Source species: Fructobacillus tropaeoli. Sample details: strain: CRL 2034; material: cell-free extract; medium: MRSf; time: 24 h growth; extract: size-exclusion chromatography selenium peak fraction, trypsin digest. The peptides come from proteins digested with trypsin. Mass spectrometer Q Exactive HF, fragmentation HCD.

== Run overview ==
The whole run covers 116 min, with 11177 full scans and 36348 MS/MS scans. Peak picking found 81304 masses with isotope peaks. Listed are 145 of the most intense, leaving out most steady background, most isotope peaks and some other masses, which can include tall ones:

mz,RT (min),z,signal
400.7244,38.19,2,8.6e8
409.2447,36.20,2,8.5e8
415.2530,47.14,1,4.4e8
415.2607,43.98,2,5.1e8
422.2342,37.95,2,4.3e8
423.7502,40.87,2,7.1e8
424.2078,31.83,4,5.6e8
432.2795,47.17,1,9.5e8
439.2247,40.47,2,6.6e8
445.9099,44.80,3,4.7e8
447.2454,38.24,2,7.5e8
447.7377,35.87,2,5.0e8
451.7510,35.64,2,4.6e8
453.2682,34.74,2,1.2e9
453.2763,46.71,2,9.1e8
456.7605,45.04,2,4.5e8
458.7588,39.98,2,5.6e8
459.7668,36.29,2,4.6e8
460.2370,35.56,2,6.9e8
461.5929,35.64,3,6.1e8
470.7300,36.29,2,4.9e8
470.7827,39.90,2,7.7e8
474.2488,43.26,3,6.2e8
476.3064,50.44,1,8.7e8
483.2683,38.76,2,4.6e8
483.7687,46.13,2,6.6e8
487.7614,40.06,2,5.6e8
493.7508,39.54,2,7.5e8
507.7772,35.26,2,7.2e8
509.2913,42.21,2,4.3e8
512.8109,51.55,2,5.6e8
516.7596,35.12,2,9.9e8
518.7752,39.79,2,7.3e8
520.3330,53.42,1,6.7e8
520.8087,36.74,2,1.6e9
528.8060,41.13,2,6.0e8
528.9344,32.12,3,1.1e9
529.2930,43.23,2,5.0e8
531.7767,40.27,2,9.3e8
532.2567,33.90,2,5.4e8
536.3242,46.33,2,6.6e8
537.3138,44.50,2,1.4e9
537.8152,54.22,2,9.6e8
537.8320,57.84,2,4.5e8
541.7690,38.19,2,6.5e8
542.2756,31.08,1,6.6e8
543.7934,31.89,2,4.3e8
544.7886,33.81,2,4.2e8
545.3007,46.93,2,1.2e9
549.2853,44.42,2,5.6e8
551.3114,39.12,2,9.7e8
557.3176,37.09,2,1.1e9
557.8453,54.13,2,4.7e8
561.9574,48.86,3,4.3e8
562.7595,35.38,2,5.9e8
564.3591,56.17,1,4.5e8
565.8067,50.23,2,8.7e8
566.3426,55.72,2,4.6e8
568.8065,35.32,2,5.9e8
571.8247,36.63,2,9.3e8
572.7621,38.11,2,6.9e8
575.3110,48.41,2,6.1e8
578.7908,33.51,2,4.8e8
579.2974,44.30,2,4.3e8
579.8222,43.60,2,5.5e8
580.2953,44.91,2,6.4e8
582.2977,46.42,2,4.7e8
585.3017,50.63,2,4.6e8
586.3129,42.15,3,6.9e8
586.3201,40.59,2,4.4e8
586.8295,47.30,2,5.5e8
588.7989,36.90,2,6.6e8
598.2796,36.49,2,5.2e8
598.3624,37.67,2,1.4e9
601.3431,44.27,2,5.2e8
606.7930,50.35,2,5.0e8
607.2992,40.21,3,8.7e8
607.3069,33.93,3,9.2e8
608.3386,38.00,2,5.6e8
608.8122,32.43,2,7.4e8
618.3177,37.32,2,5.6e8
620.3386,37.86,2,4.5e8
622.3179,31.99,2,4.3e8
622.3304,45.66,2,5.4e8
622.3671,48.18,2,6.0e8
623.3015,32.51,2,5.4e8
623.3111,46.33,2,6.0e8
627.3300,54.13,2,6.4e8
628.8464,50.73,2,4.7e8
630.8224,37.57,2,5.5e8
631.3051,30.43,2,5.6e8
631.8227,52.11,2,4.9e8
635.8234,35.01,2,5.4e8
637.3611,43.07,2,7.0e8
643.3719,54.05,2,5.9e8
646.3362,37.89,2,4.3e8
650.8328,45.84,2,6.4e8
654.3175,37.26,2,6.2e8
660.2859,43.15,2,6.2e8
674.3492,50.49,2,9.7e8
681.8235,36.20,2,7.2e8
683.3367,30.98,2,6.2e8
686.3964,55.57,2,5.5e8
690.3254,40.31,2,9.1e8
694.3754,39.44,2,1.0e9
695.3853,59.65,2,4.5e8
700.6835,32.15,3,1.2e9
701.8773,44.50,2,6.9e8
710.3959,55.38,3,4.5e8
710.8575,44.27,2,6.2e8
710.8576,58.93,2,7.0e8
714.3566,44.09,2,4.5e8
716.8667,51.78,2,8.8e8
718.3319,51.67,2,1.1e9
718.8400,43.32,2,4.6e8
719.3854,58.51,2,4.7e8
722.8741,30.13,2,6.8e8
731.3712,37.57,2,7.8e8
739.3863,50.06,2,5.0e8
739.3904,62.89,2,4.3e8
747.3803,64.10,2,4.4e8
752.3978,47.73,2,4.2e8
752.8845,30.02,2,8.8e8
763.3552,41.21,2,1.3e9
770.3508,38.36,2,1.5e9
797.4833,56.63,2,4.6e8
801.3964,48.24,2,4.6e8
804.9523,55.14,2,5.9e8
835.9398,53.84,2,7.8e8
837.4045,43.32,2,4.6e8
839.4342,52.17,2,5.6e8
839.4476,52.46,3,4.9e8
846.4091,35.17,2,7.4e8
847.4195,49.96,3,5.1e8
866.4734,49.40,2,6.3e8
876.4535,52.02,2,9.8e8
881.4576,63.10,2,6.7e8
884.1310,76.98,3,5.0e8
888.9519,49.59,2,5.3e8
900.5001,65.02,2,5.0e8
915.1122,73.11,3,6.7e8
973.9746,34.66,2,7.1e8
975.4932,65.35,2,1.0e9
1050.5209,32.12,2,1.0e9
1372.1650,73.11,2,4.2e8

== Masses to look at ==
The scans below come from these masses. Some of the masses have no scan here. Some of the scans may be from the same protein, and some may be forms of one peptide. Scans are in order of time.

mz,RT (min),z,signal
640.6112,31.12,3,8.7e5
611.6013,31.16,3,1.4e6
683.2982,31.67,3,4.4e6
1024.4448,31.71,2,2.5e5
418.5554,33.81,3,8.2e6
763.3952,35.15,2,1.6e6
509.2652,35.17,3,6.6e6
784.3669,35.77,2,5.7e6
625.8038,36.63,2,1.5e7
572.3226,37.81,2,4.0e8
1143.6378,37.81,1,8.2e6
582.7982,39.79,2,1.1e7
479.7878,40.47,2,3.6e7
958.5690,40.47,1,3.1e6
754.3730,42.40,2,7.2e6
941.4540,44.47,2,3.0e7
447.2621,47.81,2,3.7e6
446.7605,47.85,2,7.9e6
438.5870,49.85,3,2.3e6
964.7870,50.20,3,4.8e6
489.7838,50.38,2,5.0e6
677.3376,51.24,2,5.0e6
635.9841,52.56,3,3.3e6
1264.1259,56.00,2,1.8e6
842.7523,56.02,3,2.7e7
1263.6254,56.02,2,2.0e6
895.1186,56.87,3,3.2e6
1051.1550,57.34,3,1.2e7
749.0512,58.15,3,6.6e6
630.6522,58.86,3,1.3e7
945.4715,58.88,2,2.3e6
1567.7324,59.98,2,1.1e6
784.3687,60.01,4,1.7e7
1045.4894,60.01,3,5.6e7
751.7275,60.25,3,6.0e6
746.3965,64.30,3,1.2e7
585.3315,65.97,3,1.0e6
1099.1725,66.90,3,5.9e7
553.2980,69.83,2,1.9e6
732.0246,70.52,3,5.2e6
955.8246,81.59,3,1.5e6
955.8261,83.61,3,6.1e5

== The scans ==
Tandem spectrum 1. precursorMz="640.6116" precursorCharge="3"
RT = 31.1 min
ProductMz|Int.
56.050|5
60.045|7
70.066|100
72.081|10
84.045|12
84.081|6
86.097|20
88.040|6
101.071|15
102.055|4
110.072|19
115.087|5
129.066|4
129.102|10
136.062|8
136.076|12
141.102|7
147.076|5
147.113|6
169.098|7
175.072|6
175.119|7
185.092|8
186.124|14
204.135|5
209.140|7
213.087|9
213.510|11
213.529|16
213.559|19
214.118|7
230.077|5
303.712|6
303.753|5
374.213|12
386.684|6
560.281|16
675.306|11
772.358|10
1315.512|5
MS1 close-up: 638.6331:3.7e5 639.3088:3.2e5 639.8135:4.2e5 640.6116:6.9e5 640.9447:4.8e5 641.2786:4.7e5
Shortlist: {"SSDAYHMTSPAPDGEGAAR": "strong"}
Peak labels: 70.066 = immonium P, 110.072 = immonium H, 560.281 = y6, 101.071 = int. GA-CO, 84.045 = immonium E-H2O, 136.076 = immonium Y, 374.213 = y4, 675.306 = y7, 772.358 = y8, 213.087 = int. PD, 185.092 = int. SP, 60.045 = a1, 141.102 = int. PA-CO, 175.119 = y1, 169.098 = int. PA, 88.040 = immonium D, 175.072 = b2, 386.684 = y8 2+, 147.076 = a2, 102.055 = immonium E, 129.066 = int. GA

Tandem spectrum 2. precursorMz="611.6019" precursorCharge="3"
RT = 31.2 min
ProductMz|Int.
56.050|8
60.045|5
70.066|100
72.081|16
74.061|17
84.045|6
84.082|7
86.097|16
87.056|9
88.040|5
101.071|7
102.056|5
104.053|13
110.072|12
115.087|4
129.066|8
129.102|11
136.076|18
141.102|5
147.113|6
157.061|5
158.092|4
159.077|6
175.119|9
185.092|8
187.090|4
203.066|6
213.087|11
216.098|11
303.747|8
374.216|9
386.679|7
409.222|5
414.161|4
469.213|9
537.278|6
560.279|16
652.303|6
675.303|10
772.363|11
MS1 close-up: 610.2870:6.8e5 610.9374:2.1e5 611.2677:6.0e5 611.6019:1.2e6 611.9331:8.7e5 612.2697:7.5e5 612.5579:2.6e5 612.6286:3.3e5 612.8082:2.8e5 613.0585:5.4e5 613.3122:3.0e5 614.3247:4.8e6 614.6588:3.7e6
Compared with scan 1, this peptide measures about 87.03 Da lighter. The peaks in common include scan 1's y1, y4, y6, y7, y8 and y8 2+.
Shortlist: {"SDAYHMTSPAPDGEGAAR": "strong"}
Peak labels: 70.066 = immonium P, 136.076 = immonium Y, 74.061 = immonium T, 560.279 = y6, 104.053 = immonium M, 110.072 = immonium H, 213.087 = int. PD, 772.363 = y8, 675.303 = y7, 374.216 = y4, 175.119 = y1, 129.066 = int. GA, 185.092 = int. SP, 386.679 = y8 2+, 101.071 = int. GA-CO, 203.066 = b2, 84.045 = immonium E-H2O, 102.056 = immonium E, 60.045 = a1, 88.040 = immonium D, 158.092 = y1-NH3

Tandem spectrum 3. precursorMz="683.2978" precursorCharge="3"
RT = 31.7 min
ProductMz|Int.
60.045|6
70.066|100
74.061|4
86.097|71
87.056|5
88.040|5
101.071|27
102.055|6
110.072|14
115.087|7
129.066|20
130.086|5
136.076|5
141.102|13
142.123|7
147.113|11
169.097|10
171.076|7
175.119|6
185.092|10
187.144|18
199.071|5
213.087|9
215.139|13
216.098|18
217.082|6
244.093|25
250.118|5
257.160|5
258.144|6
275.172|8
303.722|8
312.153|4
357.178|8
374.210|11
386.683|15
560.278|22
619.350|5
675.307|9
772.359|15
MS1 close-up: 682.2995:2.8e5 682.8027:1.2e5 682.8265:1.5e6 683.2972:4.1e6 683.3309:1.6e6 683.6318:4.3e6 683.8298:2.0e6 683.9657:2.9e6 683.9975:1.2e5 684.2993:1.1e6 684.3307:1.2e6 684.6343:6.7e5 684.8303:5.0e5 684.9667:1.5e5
Compared with scan 1, this peptide measures about 128.06 Da heavier. Shared peaks include scan 1's y1, y6, y7, y8 and y8 2+.
Shortlist: {"GASSDAYHMTSPAPDGEGAAR": "strong"}
Peak labels: 70.066 = immonium P, 101.071 = a2, 244.093 = int. GEG, 560.278 = y6, 129.066 = b2, 216.098 = b3, 772.359 = y8, 386.683 = y8 2+, 110.072 = immonium H, 141.102 = int. PA-CO, 169.097 = int. PA, 185.092 = int. SP, 213.087 = int. PD, 675.307 = y7, 357.178 = int. TSPA, 175.119 = y1, 102.055 = immonium E, 60.045 = immonium S, 136.076 = immonium Y, 88.040 = immonium D, 74.061 = immonium T

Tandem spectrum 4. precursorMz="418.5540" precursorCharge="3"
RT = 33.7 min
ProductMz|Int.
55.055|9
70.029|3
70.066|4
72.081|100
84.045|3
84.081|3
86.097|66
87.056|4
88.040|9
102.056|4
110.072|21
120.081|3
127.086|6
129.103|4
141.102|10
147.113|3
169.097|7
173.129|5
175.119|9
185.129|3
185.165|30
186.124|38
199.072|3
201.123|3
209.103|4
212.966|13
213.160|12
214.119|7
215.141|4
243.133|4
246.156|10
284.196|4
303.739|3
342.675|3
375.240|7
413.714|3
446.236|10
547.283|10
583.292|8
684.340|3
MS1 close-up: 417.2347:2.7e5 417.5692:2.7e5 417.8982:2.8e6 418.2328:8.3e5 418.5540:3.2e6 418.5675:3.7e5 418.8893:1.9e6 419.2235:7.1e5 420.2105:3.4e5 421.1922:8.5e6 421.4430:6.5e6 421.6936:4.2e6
Shortlist: {"VLESLEHAEAR": "weak"}
Peak labels: 72.081 = immonium V, 86.097 = immonium L/I, 185.165 = a2, 110.072 = immonium H, 213.160 = b2, 246.156 = y2, 446.236 = y4, 175.119 = y1, 583.292 = y5, 173.129 = int. SL-CO, 215.141 = int. LE-CO, 243.133 = int. LE, 209.103 = int. HA, 102.056 = immonium E, 84.045 = immonium E-H2O, 201.123 = int. SL

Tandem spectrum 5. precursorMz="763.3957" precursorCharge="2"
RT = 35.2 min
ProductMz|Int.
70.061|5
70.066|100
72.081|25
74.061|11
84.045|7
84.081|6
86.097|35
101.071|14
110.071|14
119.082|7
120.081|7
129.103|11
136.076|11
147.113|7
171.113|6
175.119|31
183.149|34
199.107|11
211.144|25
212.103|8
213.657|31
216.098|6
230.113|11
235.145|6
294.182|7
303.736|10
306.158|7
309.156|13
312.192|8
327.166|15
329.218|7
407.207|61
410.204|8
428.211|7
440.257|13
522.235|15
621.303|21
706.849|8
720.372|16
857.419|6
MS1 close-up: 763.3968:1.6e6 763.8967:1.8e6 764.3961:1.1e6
Shortlist: {"LPTQTQHVVDTMR": "very strong"}
Peak labels: 70.066 = immonium P, 407.207 = y3, 86.097 = immonium L/I, 183.149 = a2, 175.119 = y1, 72.081 = immonium V, 211.144 = b2, 621.303 = y5, 720.372 = y6, 522.235 = y4, 327.166 = int. PTQ, 110.071 = immonium H, 101.071 = immonium Q, 309.156 = int. PTQ-H2O, 199.107 = int. PT, 230.113 = int. TQ, 74.061 = immonium T, 706.849 = y12 2+, 312.192 = b3, 212.103 = int. TQ-H2O, 306.158 = y2, 294.182 = b3-H2O, 428.211 = int. PTQT, 84.045 = immonium Q-NH3, 171.113 = int. PT-CO

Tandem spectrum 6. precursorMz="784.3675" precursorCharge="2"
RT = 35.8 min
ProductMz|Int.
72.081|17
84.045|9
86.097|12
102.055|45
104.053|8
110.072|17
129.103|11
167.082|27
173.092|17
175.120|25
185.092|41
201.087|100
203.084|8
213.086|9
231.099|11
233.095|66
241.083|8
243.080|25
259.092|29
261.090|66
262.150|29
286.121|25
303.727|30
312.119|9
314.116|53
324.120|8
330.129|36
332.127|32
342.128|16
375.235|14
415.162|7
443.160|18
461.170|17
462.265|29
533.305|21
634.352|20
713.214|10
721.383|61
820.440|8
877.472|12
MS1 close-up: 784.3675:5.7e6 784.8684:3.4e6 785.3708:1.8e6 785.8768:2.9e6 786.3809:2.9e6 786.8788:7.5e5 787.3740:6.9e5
Shortlist: {"EMAEETGVSTASISR": "very strong"}
Peak labels: 201.087 = int. AE, 233.095 = a2, 261.090 = b2, 721.383 = y7, 314.116 = b3-H2O, 102.055 = a1, 330.129 = int. AEE, 332.127 = b3, 462.265 = y4, 259.092 = int. EE, 262.150 = y2, 243.080 = b2-H2O, 175.120 = y1, 533.305 = y5, 634.352 = y6, 443.160 = b4-H2O, 72.081 = immonium V, 461.170 = b4, 173.092 = int. TA, 375.235 = y3, 86.097 = immonium L/I, 877.472 = y9, 231.099 = int. ET, 312.119 = int. AEE-H2O, 213.086 = int. ET-H2O, 84.045 = immonium E-H2O, 203.084 = int. MA, 104.053 = immonium M, 241.083 = int. EE-H2O

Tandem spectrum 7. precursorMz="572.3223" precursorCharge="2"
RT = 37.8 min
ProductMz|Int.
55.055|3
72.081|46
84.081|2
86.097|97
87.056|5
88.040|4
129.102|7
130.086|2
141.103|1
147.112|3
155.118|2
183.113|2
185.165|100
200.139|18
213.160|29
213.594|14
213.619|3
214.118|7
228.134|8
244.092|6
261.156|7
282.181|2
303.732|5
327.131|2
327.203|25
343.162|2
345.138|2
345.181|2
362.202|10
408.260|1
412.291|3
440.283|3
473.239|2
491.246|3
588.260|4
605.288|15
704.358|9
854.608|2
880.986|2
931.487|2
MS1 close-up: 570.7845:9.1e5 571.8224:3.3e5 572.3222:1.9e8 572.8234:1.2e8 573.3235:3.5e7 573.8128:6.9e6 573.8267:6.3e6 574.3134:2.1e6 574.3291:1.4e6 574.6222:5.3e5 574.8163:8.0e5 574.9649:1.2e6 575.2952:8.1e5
Shortlist: {"LVNLVNETNK": "very strong"}
Peak labels: 185.165 = a2, 86.097 = immonium L/I, 72.081 = immonium V, 213.160 = b2, 327.203 = b3, 200.139 = int. NL-CO, 605.288 = y5, 362.202 = y3, 704.358 = y6, 228.134 = int. NL, 214.118 = int. VN, 261.156 = y2, 129.102 = y1-H2O, 244.092 = int. NE, 87.056 = immonium N, 588.260 = y5-NH3, 147.112 = y1, 440.283 = b4, 491.246 = y4, 412.291 = a4, 327.131 = int. NET-H2O, 84.081 = immonium K-NH3, 931.487 = y8, 473.239 = y4-H2O, 343.162 = int. VNE, 345.138 = int. NET, 130.086 = y1-NH3

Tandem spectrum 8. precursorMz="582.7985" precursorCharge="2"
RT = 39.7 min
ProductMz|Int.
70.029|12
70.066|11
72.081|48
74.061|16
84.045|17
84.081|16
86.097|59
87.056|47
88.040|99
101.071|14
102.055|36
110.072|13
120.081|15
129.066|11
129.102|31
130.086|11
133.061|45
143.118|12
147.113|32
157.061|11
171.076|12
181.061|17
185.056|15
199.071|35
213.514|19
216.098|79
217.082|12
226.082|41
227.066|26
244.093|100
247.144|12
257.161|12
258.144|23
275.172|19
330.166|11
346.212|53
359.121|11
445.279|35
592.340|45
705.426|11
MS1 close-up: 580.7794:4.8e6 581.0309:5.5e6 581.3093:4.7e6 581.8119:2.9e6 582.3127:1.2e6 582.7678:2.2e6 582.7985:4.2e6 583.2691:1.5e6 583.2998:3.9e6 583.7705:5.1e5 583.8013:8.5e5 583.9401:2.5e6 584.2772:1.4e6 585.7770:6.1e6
Shortlist: {"NEDTLFVAQK": "very strong"}
Peak labels: 244.093 = b2, 88.040 = immonium D, 216.098 = a2, 86.097 = immonium L/I, 346.212 = y3, 72.081 = immonium V, 87.056 = a1, 592.340 = y5, 226.082 = b2-H2O, 102.055 = immonium E, 199.071 = int. DT-H2O, 445.279 = y4, 147.113 = y1, 129.102 = y1-H2O, 227.066 = b2-NH3, 258.144 = y2-NH3, 275.172 = y2, 84.045 = immonium E-H2O, 74.061 = immonium T, 84.081 = immonium K-NH3, 120.081 = immonium F, 101.071 = immonium Q, 247.144 = int. FV, 257.161 = y2-H2O, 217.082 = int. DT, 130.086 = y1-NH3, 705.426 = y6, 330.166 = int. DTL, 359.121 = b3

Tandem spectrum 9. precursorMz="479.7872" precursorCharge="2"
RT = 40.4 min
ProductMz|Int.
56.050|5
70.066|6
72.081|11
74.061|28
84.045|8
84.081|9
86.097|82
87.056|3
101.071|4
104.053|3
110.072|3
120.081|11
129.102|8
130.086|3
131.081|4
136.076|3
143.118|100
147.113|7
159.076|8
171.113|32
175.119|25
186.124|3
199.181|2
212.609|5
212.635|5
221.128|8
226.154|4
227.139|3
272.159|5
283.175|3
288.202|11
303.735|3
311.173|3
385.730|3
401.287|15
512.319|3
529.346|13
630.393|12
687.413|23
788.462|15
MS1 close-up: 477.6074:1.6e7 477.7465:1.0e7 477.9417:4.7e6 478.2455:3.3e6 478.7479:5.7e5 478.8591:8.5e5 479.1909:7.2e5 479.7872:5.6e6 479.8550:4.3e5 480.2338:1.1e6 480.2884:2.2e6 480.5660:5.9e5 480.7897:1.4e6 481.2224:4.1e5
Shortlist: {"GLTGTQLIR": "very strong"}
Peak labels: 143.118 = a2, 86.097 = immonium L/I, 171.113 = b2, 74.061 = immonium T, 175.119 = y1, 687.413 = y6, 788.462 = y7, 401.287 = y3, 529.346 = y4, 630.393 = y5, 288.202 = y2, 84.045 = immonium Q-NH3, 159.076 = int. TG, 272.159 = b3, 101.071 = immonium Q, 131.081 = int. TG-CO, 311.173 = b4-H2O, 385.730 = y7-H2O 2+, 512.319 = y4-NH3

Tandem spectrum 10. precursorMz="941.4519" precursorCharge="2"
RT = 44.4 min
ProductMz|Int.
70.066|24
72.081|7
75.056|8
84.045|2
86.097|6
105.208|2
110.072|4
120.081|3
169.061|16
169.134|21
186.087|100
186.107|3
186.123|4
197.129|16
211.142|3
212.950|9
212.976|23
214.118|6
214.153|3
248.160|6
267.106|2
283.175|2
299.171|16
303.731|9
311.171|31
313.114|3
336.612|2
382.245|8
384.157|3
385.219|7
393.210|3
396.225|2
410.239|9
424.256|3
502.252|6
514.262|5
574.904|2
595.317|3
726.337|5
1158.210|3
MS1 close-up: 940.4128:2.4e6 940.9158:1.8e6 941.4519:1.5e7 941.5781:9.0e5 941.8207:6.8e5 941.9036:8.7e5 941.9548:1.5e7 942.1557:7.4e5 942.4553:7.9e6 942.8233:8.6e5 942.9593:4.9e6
Shortlist: {"GQLPVNVGFDEPDEHTK": "strong"}
Peak labels: 186.087 = b2, 311.171 = int. PVN, 70.066 = immonium P, 169.134 = int. PV-CO, 169.061 = b2-NH3, 197.129 = int. PV, 299.171 = b3, 410.239 = int. PVNV, 385.219 = y3, 72.081 = immonium V, 214.118 = int. VN, 86.097 = immonium L/I, 248.160 = y2, 726.337 = y6, 514.262 = y4, 186.123 = int. VN-CO, 110.072 = immonium H, 424.256 = int. LPVN, 211.142 = int. LP, 120.081 = immonium F, 267.106 = int. EH, 396.225 = b4, 84.045 = immonium E-H2O

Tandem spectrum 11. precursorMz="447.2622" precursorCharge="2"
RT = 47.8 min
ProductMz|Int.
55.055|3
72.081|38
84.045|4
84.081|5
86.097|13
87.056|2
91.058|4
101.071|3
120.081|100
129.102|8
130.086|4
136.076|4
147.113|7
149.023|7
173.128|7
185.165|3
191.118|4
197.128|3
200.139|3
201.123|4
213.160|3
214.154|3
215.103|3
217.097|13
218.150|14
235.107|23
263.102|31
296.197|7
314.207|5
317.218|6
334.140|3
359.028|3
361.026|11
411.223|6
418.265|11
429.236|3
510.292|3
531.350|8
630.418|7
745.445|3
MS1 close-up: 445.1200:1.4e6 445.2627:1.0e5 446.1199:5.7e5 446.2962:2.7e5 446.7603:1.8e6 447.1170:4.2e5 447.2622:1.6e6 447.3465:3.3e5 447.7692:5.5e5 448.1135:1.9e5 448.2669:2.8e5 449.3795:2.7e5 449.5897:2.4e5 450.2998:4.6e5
Shortlist: {"FDVLTVAK via the M+1 peak": "very strong"}
Peak labels: 120.081 = immonium F, 72.081 = immonium V, 263.102 = b2, 235.107 = a2, 218.150 = y2, 86.097 = immonium L/I, 418.265 = y4, 531.350 = y5, 129.102 = y1-H2O, 147.113 = y1, 296.197 = int. VLT-H2O, 630.418 = y6, 317.218 = y3, 84.081 = immonium K-NH3, 314.207 = int. VLT, 201.123 = y2-NH3, 130.086 = y1-NH3, 185.165 = int. VL-CO, 200.139 = y2-H2O, 215.103 = int. DV, 745.445 = y7, 429.236 = int. DVLT, 213.160 = int. VL

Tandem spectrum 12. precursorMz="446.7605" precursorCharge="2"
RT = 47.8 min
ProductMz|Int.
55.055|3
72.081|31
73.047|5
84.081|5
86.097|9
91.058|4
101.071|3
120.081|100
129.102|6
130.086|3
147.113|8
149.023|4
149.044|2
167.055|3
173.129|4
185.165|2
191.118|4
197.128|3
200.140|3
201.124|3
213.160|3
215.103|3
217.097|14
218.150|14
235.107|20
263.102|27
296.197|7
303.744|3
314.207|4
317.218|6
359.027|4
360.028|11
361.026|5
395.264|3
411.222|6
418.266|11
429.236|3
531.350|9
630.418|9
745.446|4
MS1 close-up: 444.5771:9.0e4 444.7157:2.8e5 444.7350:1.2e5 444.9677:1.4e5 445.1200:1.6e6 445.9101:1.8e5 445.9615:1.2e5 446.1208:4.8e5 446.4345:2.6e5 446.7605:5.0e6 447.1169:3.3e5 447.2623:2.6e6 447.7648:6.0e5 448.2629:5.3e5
Shortlist: {"FDVLTVAK": "very strong"}
Peak labels: 120.081 = immonium F, 72.081 = immonium V, 263.102 = b2, 235.107 = a2, 218.150 = y2, 418.266 = y4, 86.097 = immonium L/I, 630.418 = y6, 531.350 = y5, 147.113 = y1, 296.197 = int. VLT-H2O, 317.218 = y3, 129.102 = y1-H2O, 84.081 = immonium K-NH3, 314.207 = int. VLT, 745.446 = y7, 201.124 = y2-NH3, 429.236 = int. DVLT, 130.086 = y1-NH3, 200.140 = y2-H2O, 215.103 = int. DV, 213.160 = int. VL, 185.165 = int. VL-CO

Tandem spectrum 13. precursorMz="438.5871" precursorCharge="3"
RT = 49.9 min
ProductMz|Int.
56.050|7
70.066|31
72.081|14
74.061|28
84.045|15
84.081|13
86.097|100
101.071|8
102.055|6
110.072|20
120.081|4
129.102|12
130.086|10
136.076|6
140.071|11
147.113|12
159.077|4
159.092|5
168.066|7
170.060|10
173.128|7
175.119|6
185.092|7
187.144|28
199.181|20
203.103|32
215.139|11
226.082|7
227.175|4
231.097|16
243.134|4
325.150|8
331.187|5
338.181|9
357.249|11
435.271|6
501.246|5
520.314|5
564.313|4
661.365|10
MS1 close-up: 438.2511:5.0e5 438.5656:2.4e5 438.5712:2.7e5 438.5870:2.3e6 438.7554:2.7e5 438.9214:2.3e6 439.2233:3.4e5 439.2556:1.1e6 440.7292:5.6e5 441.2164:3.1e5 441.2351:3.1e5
Shortlist: {"TELISLHYPLK": "weak"}
Peak labels: 86.097 = immonium L/I, 203.103 = a2, 70.066 = immonium P, 74.061 = y1 2+, 199.181 = int. LI-CO, 110.072 = immonium H, 231.097 = b2, 84.045 = immonium E-H2O, 84.081 = immonium K-NH3, 147.113 = y1, 129.102 = y1-H2O, 357.249 = y3, 215.139 = int. EL-CO, 130.086 = y1-NH3, 338.181 = int. SLH, 102.055 = immonium E, 136.076 = immonium Y, 520.314 = y4, 501.246 = int. SLHY, 227.175 = int. LI, 243.134 = int. EL

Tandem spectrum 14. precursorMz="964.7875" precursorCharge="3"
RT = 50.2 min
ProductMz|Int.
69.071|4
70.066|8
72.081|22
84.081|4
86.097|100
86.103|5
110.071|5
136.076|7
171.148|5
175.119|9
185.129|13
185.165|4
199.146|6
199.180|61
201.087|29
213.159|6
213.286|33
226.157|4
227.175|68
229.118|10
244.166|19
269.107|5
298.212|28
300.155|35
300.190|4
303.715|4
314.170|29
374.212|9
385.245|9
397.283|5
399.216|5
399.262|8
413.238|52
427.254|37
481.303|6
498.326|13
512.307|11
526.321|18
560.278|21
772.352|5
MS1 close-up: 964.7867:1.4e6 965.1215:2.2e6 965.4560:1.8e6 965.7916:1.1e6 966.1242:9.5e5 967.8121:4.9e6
Against scan 3, the neutral mass is about 844.47 Da heavier. Shared peaks include that scan's y1, y6 and y8.
Shortlist: {"ILAEVVGYGASSDAYHMTSPAPDGEGAAR": "strong"}
Peak labels: 86.097 = immonium L/I, 227.175 = b2, 199.180 = a2, 413.238 = int. LAEV, 427.254 = b4, 300.155 = int. AEV, 201.087 = int. AE, 314.170 = int. LAE, 298.212 = b3, 72.081 = immonium V, 560.278 = y6, 526.321 = b5, 498.326 = a5, 185.129 = int. LA, 229.118 = int. EV, 374.212 = y4, 175.119 = y1, 399.262 = a4, 70.066 = immonium P, 136.076 = immonium Y, 199.146 = int. VV, 110.071 = immonium H, 171.148 = int. VV-CO, 772.352 = y8, 269.107 = int. HM

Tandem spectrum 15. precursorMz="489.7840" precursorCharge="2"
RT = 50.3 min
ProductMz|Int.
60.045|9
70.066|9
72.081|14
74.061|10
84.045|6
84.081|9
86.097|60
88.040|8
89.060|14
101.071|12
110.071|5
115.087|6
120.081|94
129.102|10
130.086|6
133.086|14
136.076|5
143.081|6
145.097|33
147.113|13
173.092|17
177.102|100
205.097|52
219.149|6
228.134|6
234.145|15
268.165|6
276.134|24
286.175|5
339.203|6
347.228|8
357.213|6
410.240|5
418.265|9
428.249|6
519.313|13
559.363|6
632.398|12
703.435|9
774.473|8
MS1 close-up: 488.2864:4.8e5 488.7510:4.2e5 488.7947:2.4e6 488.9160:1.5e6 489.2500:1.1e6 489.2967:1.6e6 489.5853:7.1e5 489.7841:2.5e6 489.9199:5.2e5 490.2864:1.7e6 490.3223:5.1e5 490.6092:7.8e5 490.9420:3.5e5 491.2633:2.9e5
Shortlist: {"GFAALTALSK": "very strong"}
Peak labels: 177.102 = a2, 120.081 = immonium F, 86.097 = immonium L/I, 205.097 = b2, 145.097 = int. TA-CO, 276.134 = b3, 173.092 = int. TA, 234.145 = y2, 147.113 = y1, 519.313 = y5, 632.398 = y6, 129.102 = y1-H2O, 74.061 = immonium T, 703.435 = y7, 418.265 = y4, 60.045 = immonium S, 84.081 = immonium K-NH3, 347.228 = y3, 774.473 = y8, 268.165 = int. ALT-H2O, 130.086 = y1-NH3, 115.087 = int. AA-CO, 357.213 = int. AALT, 143.081 = int. AA, 286.175 = int. ALT

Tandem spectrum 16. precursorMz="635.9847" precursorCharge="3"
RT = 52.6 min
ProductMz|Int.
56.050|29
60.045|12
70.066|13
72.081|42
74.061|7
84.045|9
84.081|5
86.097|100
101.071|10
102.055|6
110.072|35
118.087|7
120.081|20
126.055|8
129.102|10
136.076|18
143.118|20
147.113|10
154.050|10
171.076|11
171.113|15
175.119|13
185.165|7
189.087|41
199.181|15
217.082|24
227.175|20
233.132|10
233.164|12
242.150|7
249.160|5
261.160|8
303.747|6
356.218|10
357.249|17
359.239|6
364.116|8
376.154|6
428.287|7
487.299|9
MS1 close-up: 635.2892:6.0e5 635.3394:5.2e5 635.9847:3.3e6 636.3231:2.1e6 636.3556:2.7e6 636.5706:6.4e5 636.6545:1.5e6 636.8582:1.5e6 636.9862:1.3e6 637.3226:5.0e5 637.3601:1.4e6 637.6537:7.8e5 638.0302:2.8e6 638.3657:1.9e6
Shortlist: {"SEM[Oxidation]IDVLHSDYIQLAR": "strong"}
Peak labels: 86.097 = immonium L/I, 72.081 = immonium V, 189.087 = a2, 110.072 = immonium H, 217.082 = b2, 136.076 = immonium Y, 175.119 = y1, 60.045 = a1, 101.071 = immonium Q, 84.045 = immonium E-H2O, 487.299 = y4, 364.116 = b3, 242.150 = int. IQ, 102.055 = immonium E, 359.239 = y3, 376.154 = int. M[Oxidation]ID

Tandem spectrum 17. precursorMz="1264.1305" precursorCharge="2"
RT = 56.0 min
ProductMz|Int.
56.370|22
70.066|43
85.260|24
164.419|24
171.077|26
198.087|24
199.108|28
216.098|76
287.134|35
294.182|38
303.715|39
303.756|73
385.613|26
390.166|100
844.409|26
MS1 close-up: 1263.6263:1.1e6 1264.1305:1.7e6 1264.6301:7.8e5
Shortlist: {"NTAPEYVLSANYGFGGHNAAVVFK via the M+1 peak": "weak"}
Peak labels: 390.166 = int. PEY, 216.098 = b2, 70.066 = immonium P, 294.182 = y2, 287.134 = b3, 198.087 = b2-H2O

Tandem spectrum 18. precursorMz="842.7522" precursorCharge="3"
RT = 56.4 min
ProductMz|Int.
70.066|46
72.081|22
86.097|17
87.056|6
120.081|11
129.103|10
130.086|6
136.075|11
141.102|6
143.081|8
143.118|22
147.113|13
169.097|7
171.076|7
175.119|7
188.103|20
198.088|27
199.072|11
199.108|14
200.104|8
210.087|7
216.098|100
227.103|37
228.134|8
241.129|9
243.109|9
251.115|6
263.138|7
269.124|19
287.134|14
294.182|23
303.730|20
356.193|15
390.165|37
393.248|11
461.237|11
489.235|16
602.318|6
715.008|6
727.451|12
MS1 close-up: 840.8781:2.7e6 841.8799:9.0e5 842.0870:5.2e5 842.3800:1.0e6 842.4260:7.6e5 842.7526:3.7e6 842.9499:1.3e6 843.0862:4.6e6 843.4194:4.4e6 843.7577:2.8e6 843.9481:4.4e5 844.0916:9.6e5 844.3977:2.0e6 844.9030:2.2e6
Shortlist: {"NTAPEYVLSANYGFGGHNAAVVFK": "strong"}
Peak labels: 216.098 = b2, 70.066 = immonium P, 227.103 = int. PE, 390.165 = int. PEY, 198.088 = b2-H2O, 294.182 = y2, 72.081 = immonium V, 188.103 = a2, 269.124 = b3-H2O, 86.097 = immonium L/I, 489.235 = int. PEYV, 356.193 = int. NAAV, 199.108 = int. PE-CO, 287.134 = b3, 147.113 = y1, 136.075 = immonium Y, 199.072 = b2-NH3, 120.081 = immonium F, 393.248 = y3, 129.103 = y1-H2O, 143.081 = int. AA, 263.138 = int. YV, 169.097 = int. AP, 141.102 = int. AP-CO, 602.318 = y12 2+, 87.056 = a1, 130.086 = y1-NH3

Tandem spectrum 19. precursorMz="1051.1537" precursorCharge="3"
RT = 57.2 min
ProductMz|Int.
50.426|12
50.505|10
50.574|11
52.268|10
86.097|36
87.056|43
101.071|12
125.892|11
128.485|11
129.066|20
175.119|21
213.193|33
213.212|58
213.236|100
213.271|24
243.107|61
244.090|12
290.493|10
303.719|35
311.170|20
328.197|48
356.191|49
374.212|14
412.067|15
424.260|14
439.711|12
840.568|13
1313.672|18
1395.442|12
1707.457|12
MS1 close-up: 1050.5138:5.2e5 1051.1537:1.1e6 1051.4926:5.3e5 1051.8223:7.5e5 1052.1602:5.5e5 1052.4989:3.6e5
Shortlist: {"GANILAEVVGYGASSDAYHM[Oxidation]TSPAPDGEGAAR via the M+1 peak": "weak"}
Peak labels: 243.107 = b3, 356.191 = b4, 328.197 = a4, 87.056 = immonium N, 86.097 = immonium L/I, 175.119 = y1, 129.066 = b2, 374.212 = y4, 101.071 = a2, 244.090 = int. GEG

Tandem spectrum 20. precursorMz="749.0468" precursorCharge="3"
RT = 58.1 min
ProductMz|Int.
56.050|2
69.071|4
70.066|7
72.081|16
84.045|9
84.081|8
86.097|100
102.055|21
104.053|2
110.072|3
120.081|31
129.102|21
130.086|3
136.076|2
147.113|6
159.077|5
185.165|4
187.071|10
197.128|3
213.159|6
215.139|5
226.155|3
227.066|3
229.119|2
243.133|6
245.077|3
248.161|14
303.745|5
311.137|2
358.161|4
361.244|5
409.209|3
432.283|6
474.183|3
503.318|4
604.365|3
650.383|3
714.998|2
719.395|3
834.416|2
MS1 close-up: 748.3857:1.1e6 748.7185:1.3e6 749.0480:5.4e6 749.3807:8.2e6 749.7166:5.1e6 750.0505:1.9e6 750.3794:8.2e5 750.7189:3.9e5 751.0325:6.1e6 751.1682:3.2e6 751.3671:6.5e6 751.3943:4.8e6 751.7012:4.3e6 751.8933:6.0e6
Shortlist: {"KPPVDLFGEIEDADDTAAITK": "very strong"}
Peak labels: 86.097 = immonium L/I, 120.081 = immonium F, 102.055 = immonium E, 129.102 = y1-H2O, 72.081 = immonium V, 248.161 = y2, 187.071 = int. GE, 84.045 = immonium E-H2O, 84.081 = immonium K-NH3, 70.066 = immonium P, 432.283 = y4, 243.133 = int. EI, 147.113 = y1, 361.244 = y3, 159.077 = int. GE-CO, 215.139 = int. IT, 358.161 = int. IED, 503.318 = y5, 604.365 = y6, 650.383 = b6, 245.077 = int. ED, 226.155 = b2, 197.128 = int. PV, 409.209 = int. PPVD, 227.066 = int. ED-H2O, 130.086 = y1-NH3, 719.395 = y7, 834.416 = y8, 229.119 = int. DL

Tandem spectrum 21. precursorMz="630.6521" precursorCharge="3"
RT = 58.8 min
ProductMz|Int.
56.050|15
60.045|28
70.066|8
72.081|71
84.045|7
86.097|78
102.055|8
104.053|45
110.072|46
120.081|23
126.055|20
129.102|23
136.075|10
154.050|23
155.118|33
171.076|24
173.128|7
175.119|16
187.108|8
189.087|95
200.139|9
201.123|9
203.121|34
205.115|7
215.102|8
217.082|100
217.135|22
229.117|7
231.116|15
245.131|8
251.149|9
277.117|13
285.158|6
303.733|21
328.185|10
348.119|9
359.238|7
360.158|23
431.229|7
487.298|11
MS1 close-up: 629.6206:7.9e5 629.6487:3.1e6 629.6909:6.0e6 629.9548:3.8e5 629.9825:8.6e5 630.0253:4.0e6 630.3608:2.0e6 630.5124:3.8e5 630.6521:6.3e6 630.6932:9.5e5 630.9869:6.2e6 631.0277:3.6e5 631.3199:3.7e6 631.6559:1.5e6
Relative to scan 16, this peptide measures about 16.00 Da lighter. The peaks in common include scan 16's b2, y1, y3 and y4. Moved by the same mass: that scan's b3 to 348.119.
Shortlist: {"SEMIDVLHSDYIQLAR": "strong"}
Peak labels: 217.082 = b2, 189.087 = a2, 86.097 = immonium L/I, 72.081 = immonium V, 110.072 = immonium H, 104.053 = immonium M, 60.045 = a1, 360.158 = int. MID, 217.135 = int. MI-CO, 175.119 = y1, 487.298 = y4, 328.185 = int. IDV, 136.075 = immonium Y, 348.119 = b3, 251.149 = int. LH, 201.123 = int. ID-CO, 102.055 = immonium E, 245.131 = int. MI, 187.108 = int. DV-CO, 215.102 = int. DV, 229.117 = int. ID, 84.045 = immonium E-H2O, 431.229 = y7-NH3 2+, 359.238 = y3

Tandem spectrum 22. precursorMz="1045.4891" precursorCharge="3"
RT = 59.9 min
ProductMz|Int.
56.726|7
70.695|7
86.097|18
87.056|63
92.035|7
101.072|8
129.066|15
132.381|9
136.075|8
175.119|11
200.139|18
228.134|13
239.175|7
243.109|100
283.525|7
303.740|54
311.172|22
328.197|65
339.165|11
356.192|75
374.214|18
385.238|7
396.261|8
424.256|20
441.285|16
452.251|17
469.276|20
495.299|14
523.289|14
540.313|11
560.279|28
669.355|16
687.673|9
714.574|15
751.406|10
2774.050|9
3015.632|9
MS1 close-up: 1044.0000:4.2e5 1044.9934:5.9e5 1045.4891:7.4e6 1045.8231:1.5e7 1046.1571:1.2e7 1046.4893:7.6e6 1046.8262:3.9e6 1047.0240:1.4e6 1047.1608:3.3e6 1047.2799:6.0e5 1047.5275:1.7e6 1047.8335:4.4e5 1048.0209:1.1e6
Relative to scan 14, the neutral mass is about 242.10 Da heavier. The peaks in common include scan 14's y1, y4 and y6. Moved by the same mass: that scan's b2 to 469.276 (b5 here), b3 to 540.313 (b6 here), b4 to 669.355 (b7 here).
Shortlist: {"GANILAEVVGYGASSDAYHMTSPAPDGEGAAR": "strong"}
Peak labels: 243.109 = b3, 356.192 = b4, 328.197 = a4, 87.056 = immonium N, 560.279 = y6, 469.276 = b5, 374.214 = y4, 200.139 = int. NI-CO, 86.097 = immonium L/I, 452.251 = b5-NH3, 441.285 = a5, 669.355 = b7, 129.066 = b2, 523.289 = b6-NH3, 228.134 = int. NI, 339.165 = b4-NH3, 175.119 = y1, 540.313 = b6, 101.072 = a2, 136.075 = immonium Y

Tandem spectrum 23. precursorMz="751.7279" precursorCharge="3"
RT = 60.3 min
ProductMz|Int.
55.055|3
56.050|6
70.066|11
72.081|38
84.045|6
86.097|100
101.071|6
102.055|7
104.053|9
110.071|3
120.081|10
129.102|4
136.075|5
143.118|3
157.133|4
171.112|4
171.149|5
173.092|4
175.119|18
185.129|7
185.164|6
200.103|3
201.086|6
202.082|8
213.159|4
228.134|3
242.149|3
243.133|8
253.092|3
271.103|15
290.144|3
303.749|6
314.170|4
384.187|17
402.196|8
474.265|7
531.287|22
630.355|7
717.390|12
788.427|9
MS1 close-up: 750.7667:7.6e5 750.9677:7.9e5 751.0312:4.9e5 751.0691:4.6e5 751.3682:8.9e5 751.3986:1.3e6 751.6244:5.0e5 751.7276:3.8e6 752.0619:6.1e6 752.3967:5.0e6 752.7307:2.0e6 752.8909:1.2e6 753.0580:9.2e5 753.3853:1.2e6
Shortlist: {"GM[Oxidation]TGHLLGAAGAIEAVASVGAIDR": "strong"}
Peak labels: 86.097 = immonium L/I, 72.081 = immonium V, 531.287 = y5, 175.119 = y1, 717.390 = y7, 788.427 = y8, 104.053 = immonium M, 243.133 = int. IE, 630.355 = y6, 102.055 = immonium E, 474.265 = y4, 185.129 = int. AI, 84.045 = immonium E-H2O, 201.086 = int. EA, 171.112 = int. LG, 157.133 = int. AI-CO, 173.092 = int. EA-CO, 314.170 = int. AIE, 228.134 = int. VGA, 290.144 = y2, 143.118 = int. LG-CO, 110.071 = immonium H, 242.149 = int. LGA, 200.103 = int. GAA

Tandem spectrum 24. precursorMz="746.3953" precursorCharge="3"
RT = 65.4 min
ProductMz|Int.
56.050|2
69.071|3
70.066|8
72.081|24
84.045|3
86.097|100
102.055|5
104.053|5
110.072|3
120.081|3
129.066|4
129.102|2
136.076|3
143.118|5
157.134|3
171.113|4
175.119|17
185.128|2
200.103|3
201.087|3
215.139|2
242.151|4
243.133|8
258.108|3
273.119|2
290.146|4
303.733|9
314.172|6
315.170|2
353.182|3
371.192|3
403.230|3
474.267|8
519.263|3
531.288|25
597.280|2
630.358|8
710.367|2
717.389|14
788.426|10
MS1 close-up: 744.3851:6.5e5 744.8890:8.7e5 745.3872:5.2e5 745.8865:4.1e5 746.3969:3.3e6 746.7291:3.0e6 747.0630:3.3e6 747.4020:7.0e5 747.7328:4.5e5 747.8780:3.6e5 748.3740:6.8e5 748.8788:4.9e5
Relative to scan 23, this peptide measures about 16.00 Da lighter. Shared peaks include that scan's y1, y2, y4, y5, y6, y7 and y8.
Shortlist: {"GMTGHLLGAAGAIEAVASVGAIDR": "strong"}
Peak labels: 86.097 = immonium L/I, 531.288 = y5, 72.081 = immonium V, 175.119 = y1, 717.389 = y7, 788.426 = y8, 630.358 = y6, 243.133 = int. IE, 474.267 = y4, 314.172 = int. AIE, 143.118 = int. LG-CO, 102.055 = immonium E, 104.053 = immonium M, 129.066 = int. GA, 242.151 = int. LGA, 171.113 = int. LG, 290.146 = y2, 201.087 = int. EA, 157.134 = int. AI-CO, 110.072 = immonium H, 371.192 = int. GAIE, 200.103 = int. GAA, 519.263 = b12 2+, 84.045 = immonium E-H2O, 403.230 = y3, 597.280 = b6, 185.128 = int. AI, 215.139 = int. IE-CO, 710.367 = b7, 273.119 = y2-NH3

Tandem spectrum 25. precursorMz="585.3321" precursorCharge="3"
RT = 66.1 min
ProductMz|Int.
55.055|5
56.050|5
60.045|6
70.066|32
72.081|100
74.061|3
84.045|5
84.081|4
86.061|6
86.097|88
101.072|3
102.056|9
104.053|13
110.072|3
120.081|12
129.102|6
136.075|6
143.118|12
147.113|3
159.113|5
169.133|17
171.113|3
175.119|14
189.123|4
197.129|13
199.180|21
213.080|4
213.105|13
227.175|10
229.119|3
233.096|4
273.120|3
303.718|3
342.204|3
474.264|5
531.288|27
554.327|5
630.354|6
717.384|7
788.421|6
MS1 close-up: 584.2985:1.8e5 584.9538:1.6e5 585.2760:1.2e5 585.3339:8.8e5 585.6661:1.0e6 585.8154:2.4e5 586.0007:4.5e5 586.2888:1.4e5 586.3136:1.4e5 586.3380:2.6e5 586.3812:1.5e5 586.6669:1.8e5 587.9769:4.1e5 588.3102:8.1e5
Relative to scan 24, this peptide measures about 483.19 Da lighter. Shared peaks include that scan's y1, y4, y5, y6, y7 and y8. Shifted by that mass: that scan's b7 to 227.175 (b2 here).
Shortlist: {"LLGAAGAIEAVASVGAIDR": "strong"}
Peak labels: 72.081 = immonium V, 86.097 = immonium L/I, 531.288 = y5, 199.180 = a2, 175.119 = y1, 143.118 = int. LG-CO, 227.175 = b2, 102.056 = immonium E, 717.384 = y7, 60.045 = immonium S, 788.421 = y8, 630.354 = y6, 84.045 = immonium E-H2O, 474.264 = y4, 554.327 = b7, 171.113 = int. LG, 273.120 = y2-NH3, 229.119 = int. ID

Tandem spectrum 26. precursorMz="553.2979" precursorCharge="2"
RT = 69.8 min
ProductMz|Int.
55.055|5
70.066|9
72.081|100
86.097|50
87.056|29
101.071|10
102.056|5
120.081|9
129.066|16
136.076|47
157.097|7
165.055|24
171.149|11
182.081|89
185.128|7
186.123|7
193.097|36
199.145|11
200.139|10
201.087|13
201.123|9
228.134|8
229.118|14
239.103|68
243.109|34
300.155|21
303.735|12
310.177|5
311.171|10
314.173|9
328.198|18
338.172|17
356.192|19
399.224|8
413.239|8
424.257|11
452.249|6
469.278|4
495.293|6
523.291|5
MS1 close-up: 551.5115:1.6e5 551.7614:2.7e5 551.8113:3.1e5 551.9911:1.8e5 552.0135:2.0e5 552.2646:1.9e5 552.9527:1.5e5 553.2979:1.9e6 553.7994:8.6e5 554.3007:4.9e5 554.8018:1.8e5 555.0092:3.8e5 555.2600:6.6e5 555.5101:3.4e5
Compared with scan 22, the neutral mass is about 2028.86 Da lighter. Shared peaks include that scan's b2, b3, b4 and b5.
Shortlist: {"GANILAEVVGY": "very strong"}
Peak labels: 72.081 = immonium V, 182.081 = y1, 239.103 = y2, 86.097 = immonium L/I, 136.076 = immonium Y, 243.109 = b3, 87.056 = immonium N, 300.155 = int. AEV, 356.192 = b4, 328.198 = a4, 338.172 = y3, 129.066 = b2, 229.118 = int. EV, 201.087 = int. AE, 199.145 = int. VV, 171.149 = int. VV-CO, 101.071 = a2, 200.139 = int. NI-CO, 201.123 = int. EV-CO, 314.173 = int. LAE, 399.224 = int. AEVV, 413.239 = int. LAEV, 228.134 = int. NI, 157.097 = int. VG, 185.128 = int. LA, 452.249 = b5-NH3, 102.056 = immonium E, 523.291 = b6-NH3, 469.278 = b5

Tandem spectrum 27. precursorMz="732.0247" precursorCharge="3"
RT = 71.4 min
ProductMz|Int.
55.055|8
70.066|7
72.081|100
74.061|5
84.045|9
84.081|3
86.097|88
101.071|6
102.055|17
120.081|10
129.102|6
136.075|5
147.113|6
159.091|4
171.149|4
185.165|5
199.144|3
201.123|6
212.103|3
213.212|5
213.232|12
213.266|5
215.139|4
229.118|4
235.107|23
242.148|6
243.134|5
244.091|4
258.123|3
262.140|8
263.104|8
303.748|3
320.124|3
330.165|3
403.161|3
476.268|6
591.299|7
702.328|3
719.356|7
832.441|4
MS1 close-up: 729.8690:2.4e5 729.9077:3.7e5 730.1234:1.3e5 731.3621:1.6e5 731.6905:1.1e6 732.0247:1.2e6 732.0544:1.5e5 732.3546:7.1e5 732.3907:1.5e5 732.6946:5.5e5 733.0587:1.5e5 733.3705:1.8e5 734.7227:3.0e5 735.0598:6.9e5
Shortlist: not identified
Some peaks fit a peptide that may have been co-isolated: DFGTAENADLEVVLQDTIDK (3+, m/z 731.69): 147.113 = y1, 262.140 = y2, 263.104 = b2, 320.124 = b3, 476.268 = y4, 591.299 = y5, 719.356 = y6, 832.441 = y7

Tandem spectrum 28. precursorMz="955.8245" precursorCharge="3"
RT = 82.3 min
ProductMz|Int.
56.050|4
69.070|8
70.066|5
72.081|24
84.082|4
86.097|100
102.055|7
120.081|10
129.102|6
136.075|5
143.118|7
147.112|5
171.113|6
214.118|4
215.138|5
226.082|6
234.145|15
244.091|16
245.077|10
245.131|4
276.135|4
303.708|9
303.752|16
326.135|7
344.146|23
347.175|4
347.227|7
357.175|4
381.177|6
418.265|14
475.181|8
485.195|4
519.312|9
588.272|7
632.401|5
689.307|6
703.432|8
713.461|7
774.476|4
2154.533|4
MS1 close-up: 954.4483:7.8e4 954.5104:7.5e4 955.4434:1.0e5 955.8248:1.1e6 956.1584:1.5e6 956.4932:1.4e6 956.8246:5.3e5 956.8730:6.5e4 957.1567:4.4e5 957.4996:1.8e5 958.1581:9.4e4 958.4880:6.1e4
Compared with scan 15, the neutral mass is about 1886.90 Da heavier. Shared peaks include scan 15's y1, y2, y3, y4, y5, y6, y7 and y8.
Shortlist: {"EDVMLTGGSEATVNEIGIAGFAALTALSK": "strong"}
Peak labels: 86.097 = immonium L/I, 72.081 = immonium V, 344.146 = b3, 244.091 = int. NE, 234.145 = y2, 418.265 = y4, 245.077 = b2, 120.081 = immonium F, 519.312 = y5, 703.432 = y7, 475.181 = b4, 143.118 = int. IG-CO, 326.135 = b3-H2O, 102.055 = a1, 347.227 = y3, 588.272 = b5, 171.113 = int. IG, 226.082 = int. NE-H2O, 689.307 = b6, 129.102 = y1-H2O, 632.401 = y6, 215.138 = int. LT, 147.112 = y1, 774.476 = y8, 276.135 = int. AGF, 245.131 = int. ML, 214.118 = int. VN, 357.175 = int. NEI, 84.082 = immonium K-NH3

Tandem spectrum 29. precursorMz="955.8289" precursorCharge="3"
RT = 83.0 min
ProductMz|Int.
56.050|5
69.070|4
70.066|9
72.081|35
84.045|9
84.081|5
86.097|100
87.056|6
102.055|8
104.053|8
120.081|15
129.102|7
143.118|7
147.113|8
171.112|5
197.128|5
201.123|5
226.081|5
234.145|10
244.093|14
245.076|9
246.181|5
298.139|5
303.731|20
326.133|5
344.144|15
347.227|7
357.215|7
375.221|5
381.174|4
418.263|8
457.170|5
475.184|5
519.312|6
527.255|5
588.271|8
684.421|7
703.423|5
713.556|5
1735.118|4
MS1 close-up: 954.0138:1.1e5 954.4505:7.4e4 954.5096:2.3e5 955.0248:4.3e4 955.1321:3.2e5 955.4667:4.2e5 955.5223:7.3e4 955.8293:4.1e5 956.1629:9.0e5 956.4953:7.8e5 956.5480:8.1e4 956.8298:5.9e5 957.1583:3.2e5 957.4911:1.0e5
The same precursor as scan 28. Shared peaks include that scan's b3, b4, b5, y1, y2, y3, y4 and y5.
Shortlist: {"EDVMLTGGSEATVNEIGIAGFAALTALSK": "strong"}
Peak labels: 86.097 = immonium L/I, 72.081 = immonium V, 120.081 = immonium F, 344.144 = b3, 244.093 = int. NE, 234.145 = y2, 245.076 = b2, 84.045 = immonium E-H2O, 147.113 = y1, 102.055 = a1, 104.053 = immonium M, 588.271 = b5, 418.263 = y4, 143.118 = int. IG-CO, 129.102 = y1-H2O, 347.227 = y3, 357.215 = int. AALT, 87.056 = immonium N, 519.312 = y5, 326.133 = b3-H2O, 201.123 = y4-NH3 2+, 171.112 = int. IG, 84.081 = immonium K-NH3, 226.081 = int. NE-H2O, 475.184 = b4, 457.170 = b4-H2O

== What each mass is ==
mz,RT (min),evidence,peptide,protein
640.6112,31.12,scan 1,SSDAYHMTSPAPDGEGAAR,3-oxoacyl-[acyl-carrier-protein] synthase 2 (A0ABN9YS26)
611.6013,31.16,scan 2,SDAYHMTSPAPDGEGAAR,3-oxoacyl-[acyl-carrier-protein] synthase 2 (A0ABN9YS26)
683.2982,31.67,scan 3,GASSDAYHMTSPAPDGEGAAR,3-oxoacyl-[acyl-carrier-protein] synthase 2 (A0ABN9YS26)
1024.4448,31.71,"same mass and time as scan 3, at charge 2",GASSDAYHMTSPAPDGEGAAR,3-oxoacyl-[acyl-carrier-protein] synthase 2 (A0ABN9YS26)
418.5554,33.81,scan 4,VLESLEHAEAR (uncertain),"3-oxoacyl-[acyl-carrier-protein] synthase 2 (A0ABN9YS26), if the peptide is right"
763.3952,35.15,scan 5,LPTQTQHVVDTMR,MurR/RpiR family (A0ABN9Z1F3)
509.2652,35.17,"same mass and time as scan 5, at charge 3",LPTQTQHVVDTMR,MurR/RpiR family (A0ABN9Z1F3)
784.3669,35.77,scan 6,EMAEETGVSTASISR,MurR/RpiR family (A0ABN9Z1F3)
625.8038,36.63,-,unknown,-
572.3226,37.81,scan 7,LVNLVNETNK,3-oxoacyl-[acyl-carrier-protein] synthase 2 (A0ABN9YS26)
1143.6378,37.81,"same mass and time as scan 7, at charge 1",LVNLVNETNK,3-oxoacyl-[acyl-carrier-protein] synthase 2 (A0ABN9YS26)
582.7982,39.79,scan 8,NEDTLFVAQK,MurR/RpiR family (A0ABN9Z1F3)
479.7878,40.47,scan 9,GLTGTQLIR,"Oligopeptide ABC transporter, permease protein (A0A3F3H4N2)"
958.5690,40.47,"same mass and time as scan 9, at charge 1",GLTGTQLIR,"Oligopeptide ABC transporter, permease protein (A0A3F3H4N2)"
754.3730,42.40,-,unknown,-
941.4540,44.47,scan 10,GQLPVNVGFDEPDEHTK,3-oxoacyl-[acyl-carrier-protein] synthase 2 (A0ABN9YS26)
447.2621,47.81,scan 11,FDVLTVAK via the M+1 peak,Riboflavin biosynthesis protein (A0ABN9YMJ4)
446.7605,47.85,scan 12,FDVLTVAK,Riboflavin biosynthesis protein (A0ABN9YMJ4)
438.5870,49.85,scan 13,TELISLHYPLK (uncertain),"Riboflavin biosynthesis protein (A0ABN9YMJ4), if the peptide is right"
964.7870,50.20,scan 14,ILAEVVGYGASSDAYHMTSPAPDGEGAAR,3-oxoacyl-[acyl-carrier-protein] synthase 2 (A0ABN9YS26)
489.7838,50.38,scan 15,GFAALTALSK,3-oxoacyl-[acyl-carrier-protein] synthase 2 (A0ABN9YS26)
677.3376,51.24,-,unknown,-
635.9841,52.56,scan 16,SEM[Oxidation]IDVLHSDYIQLAR,"Oligopeptide ABC transporter, permease protein (A0A3F3H4N2)"
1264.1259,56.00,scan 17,NTAPEYVLSANYGFGGHNAAVVFK via the M+1 peak (uncertain),"3-oxoacyl-[acyl-carrier-protein] synthase 2 (A0ABN9YS26), if the peptide is right"
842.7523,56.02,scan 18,NTAPEYVLSANYGFGGHNAAVVFK,3-oxoacyl-[acyl-carrier-protein] synthase 2 (A0ABN9YS26)
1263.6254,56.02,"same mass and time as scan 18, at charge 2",NTAPEYVLSANYGFGGHNAAVVFK,3-oxoacyl-[acyl-carrier-protein] synthase 2 (A0ABN9YS26)
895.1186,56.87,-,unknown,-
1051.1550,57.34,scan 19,GANILAEVVGYGASSDAYHM[Oxidation]TSPAPDGEGAAR via the M+1 peak (uncertain),"3-oxoacyl-[acyl-carrier-protein] synthase 2 (A0ABN9YS26), if the peptide is right"
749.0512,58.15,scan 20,KPPVDLFGEIEDADDTAAITK,MurR/RpiR family (A0ABN9Z1F3)
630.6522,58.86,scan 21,SEMIDVLHSDYIQLAR,"Oligopeptide ABC transporter, permease protein (A0A3F3H4N2)"
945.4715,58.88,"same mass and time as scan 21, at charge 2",SEMIDVLHSDYIQLAR,"Oligopeptide ABC transporter, permease protein (A0A3F3H4N2)"
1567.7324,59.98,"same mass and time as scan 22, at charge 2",GANILAEVVGYGASSDAYHMTSPAPDGEGAAR,3-oxoacyl-[acyl-carrier-protein] synthase 2 (A0ABN9YS26)
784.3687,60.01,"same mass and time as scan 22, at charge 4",GANILAEVVGYGASSDAYHMTSPAPDGEGAAR,3-oxoacyl-[acyl-carrier-protein] synthase 2 (A0ABN9YS26)
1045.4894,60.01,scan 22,GANILAEVVGYGASSDAYHMTSPAPDGEGAAR,3-oxoacyl-[acyl-carrier-protein] synthase 2 (A0ABN9YS26)
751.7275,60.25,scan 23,GM[Oxidation]TGHLLGAAGAIEAVASVGAIDR,3-oxoacyl-[acyl-carrier-protein] synthase 2 (A0ABN9YS26)
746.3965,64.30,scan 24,GMTGHLLGAAGAIEAVASVGAIDR,3-oxoacyl-[acyl-carrier-protein] synthase 2 (A0ABN9YS26)
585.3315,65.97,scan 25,LLGAAGAIEAVASVGAIDR,3-oxoacyl-[acyl-carrier-protein] synthase 2 (A0ABN9YS26)
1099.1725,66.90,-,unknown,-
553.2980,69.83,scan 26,GANILAEVVGY,3-oxoacyl-[acyl-carrier-protein] synthase 2 (A0ABN9YS26)
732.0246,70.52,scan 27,unknown,-
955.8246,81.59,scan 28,EDVMLTGGSEATVNEIGIAGFAALTALSK,3-oxoacyl-[acyl-carrier-protein] synthase 2 (A0ABN9YS26)
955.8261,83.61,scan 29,EDVMLTGGSEATVNEIGIAGFAALTALSK,3-oxoacyl-[acyl-carrier-protein] synthase 2 (A0ABN9YS26)

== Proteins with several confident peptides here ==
- Scans 1, 2, 3, 7, 10, 14, 15, 18, 22, 23, 24, 25, 26, 28 and 29: 13 peptides of 3-oxoacyl-[acyl-carrier-protein] synthase 2 (R53137_KAKDMLNK_00838, A0ABN9YS26). These scans cover residues 189-217, 256-287 and 340-414 of its 416 residues. Scans 4, 17 and 19 may belong here too.
- Scans 5, 6, 8 and 20: 4 peptides of MurR/RpiR family (R53137_KAKDMLNK_01274, A0ABN9Z1F3). These scans cover residues 41-55, 79-99, 191-200 and 262-274 of its 283 residues.
- Scans 9, 16 and 21: 2 peptides of Oligopeptide ABC transporter, permease protein (FTRO_0080170, A0A3F3H4N2). These scans cover residues 193-208 and 211-219 of its 305 residues.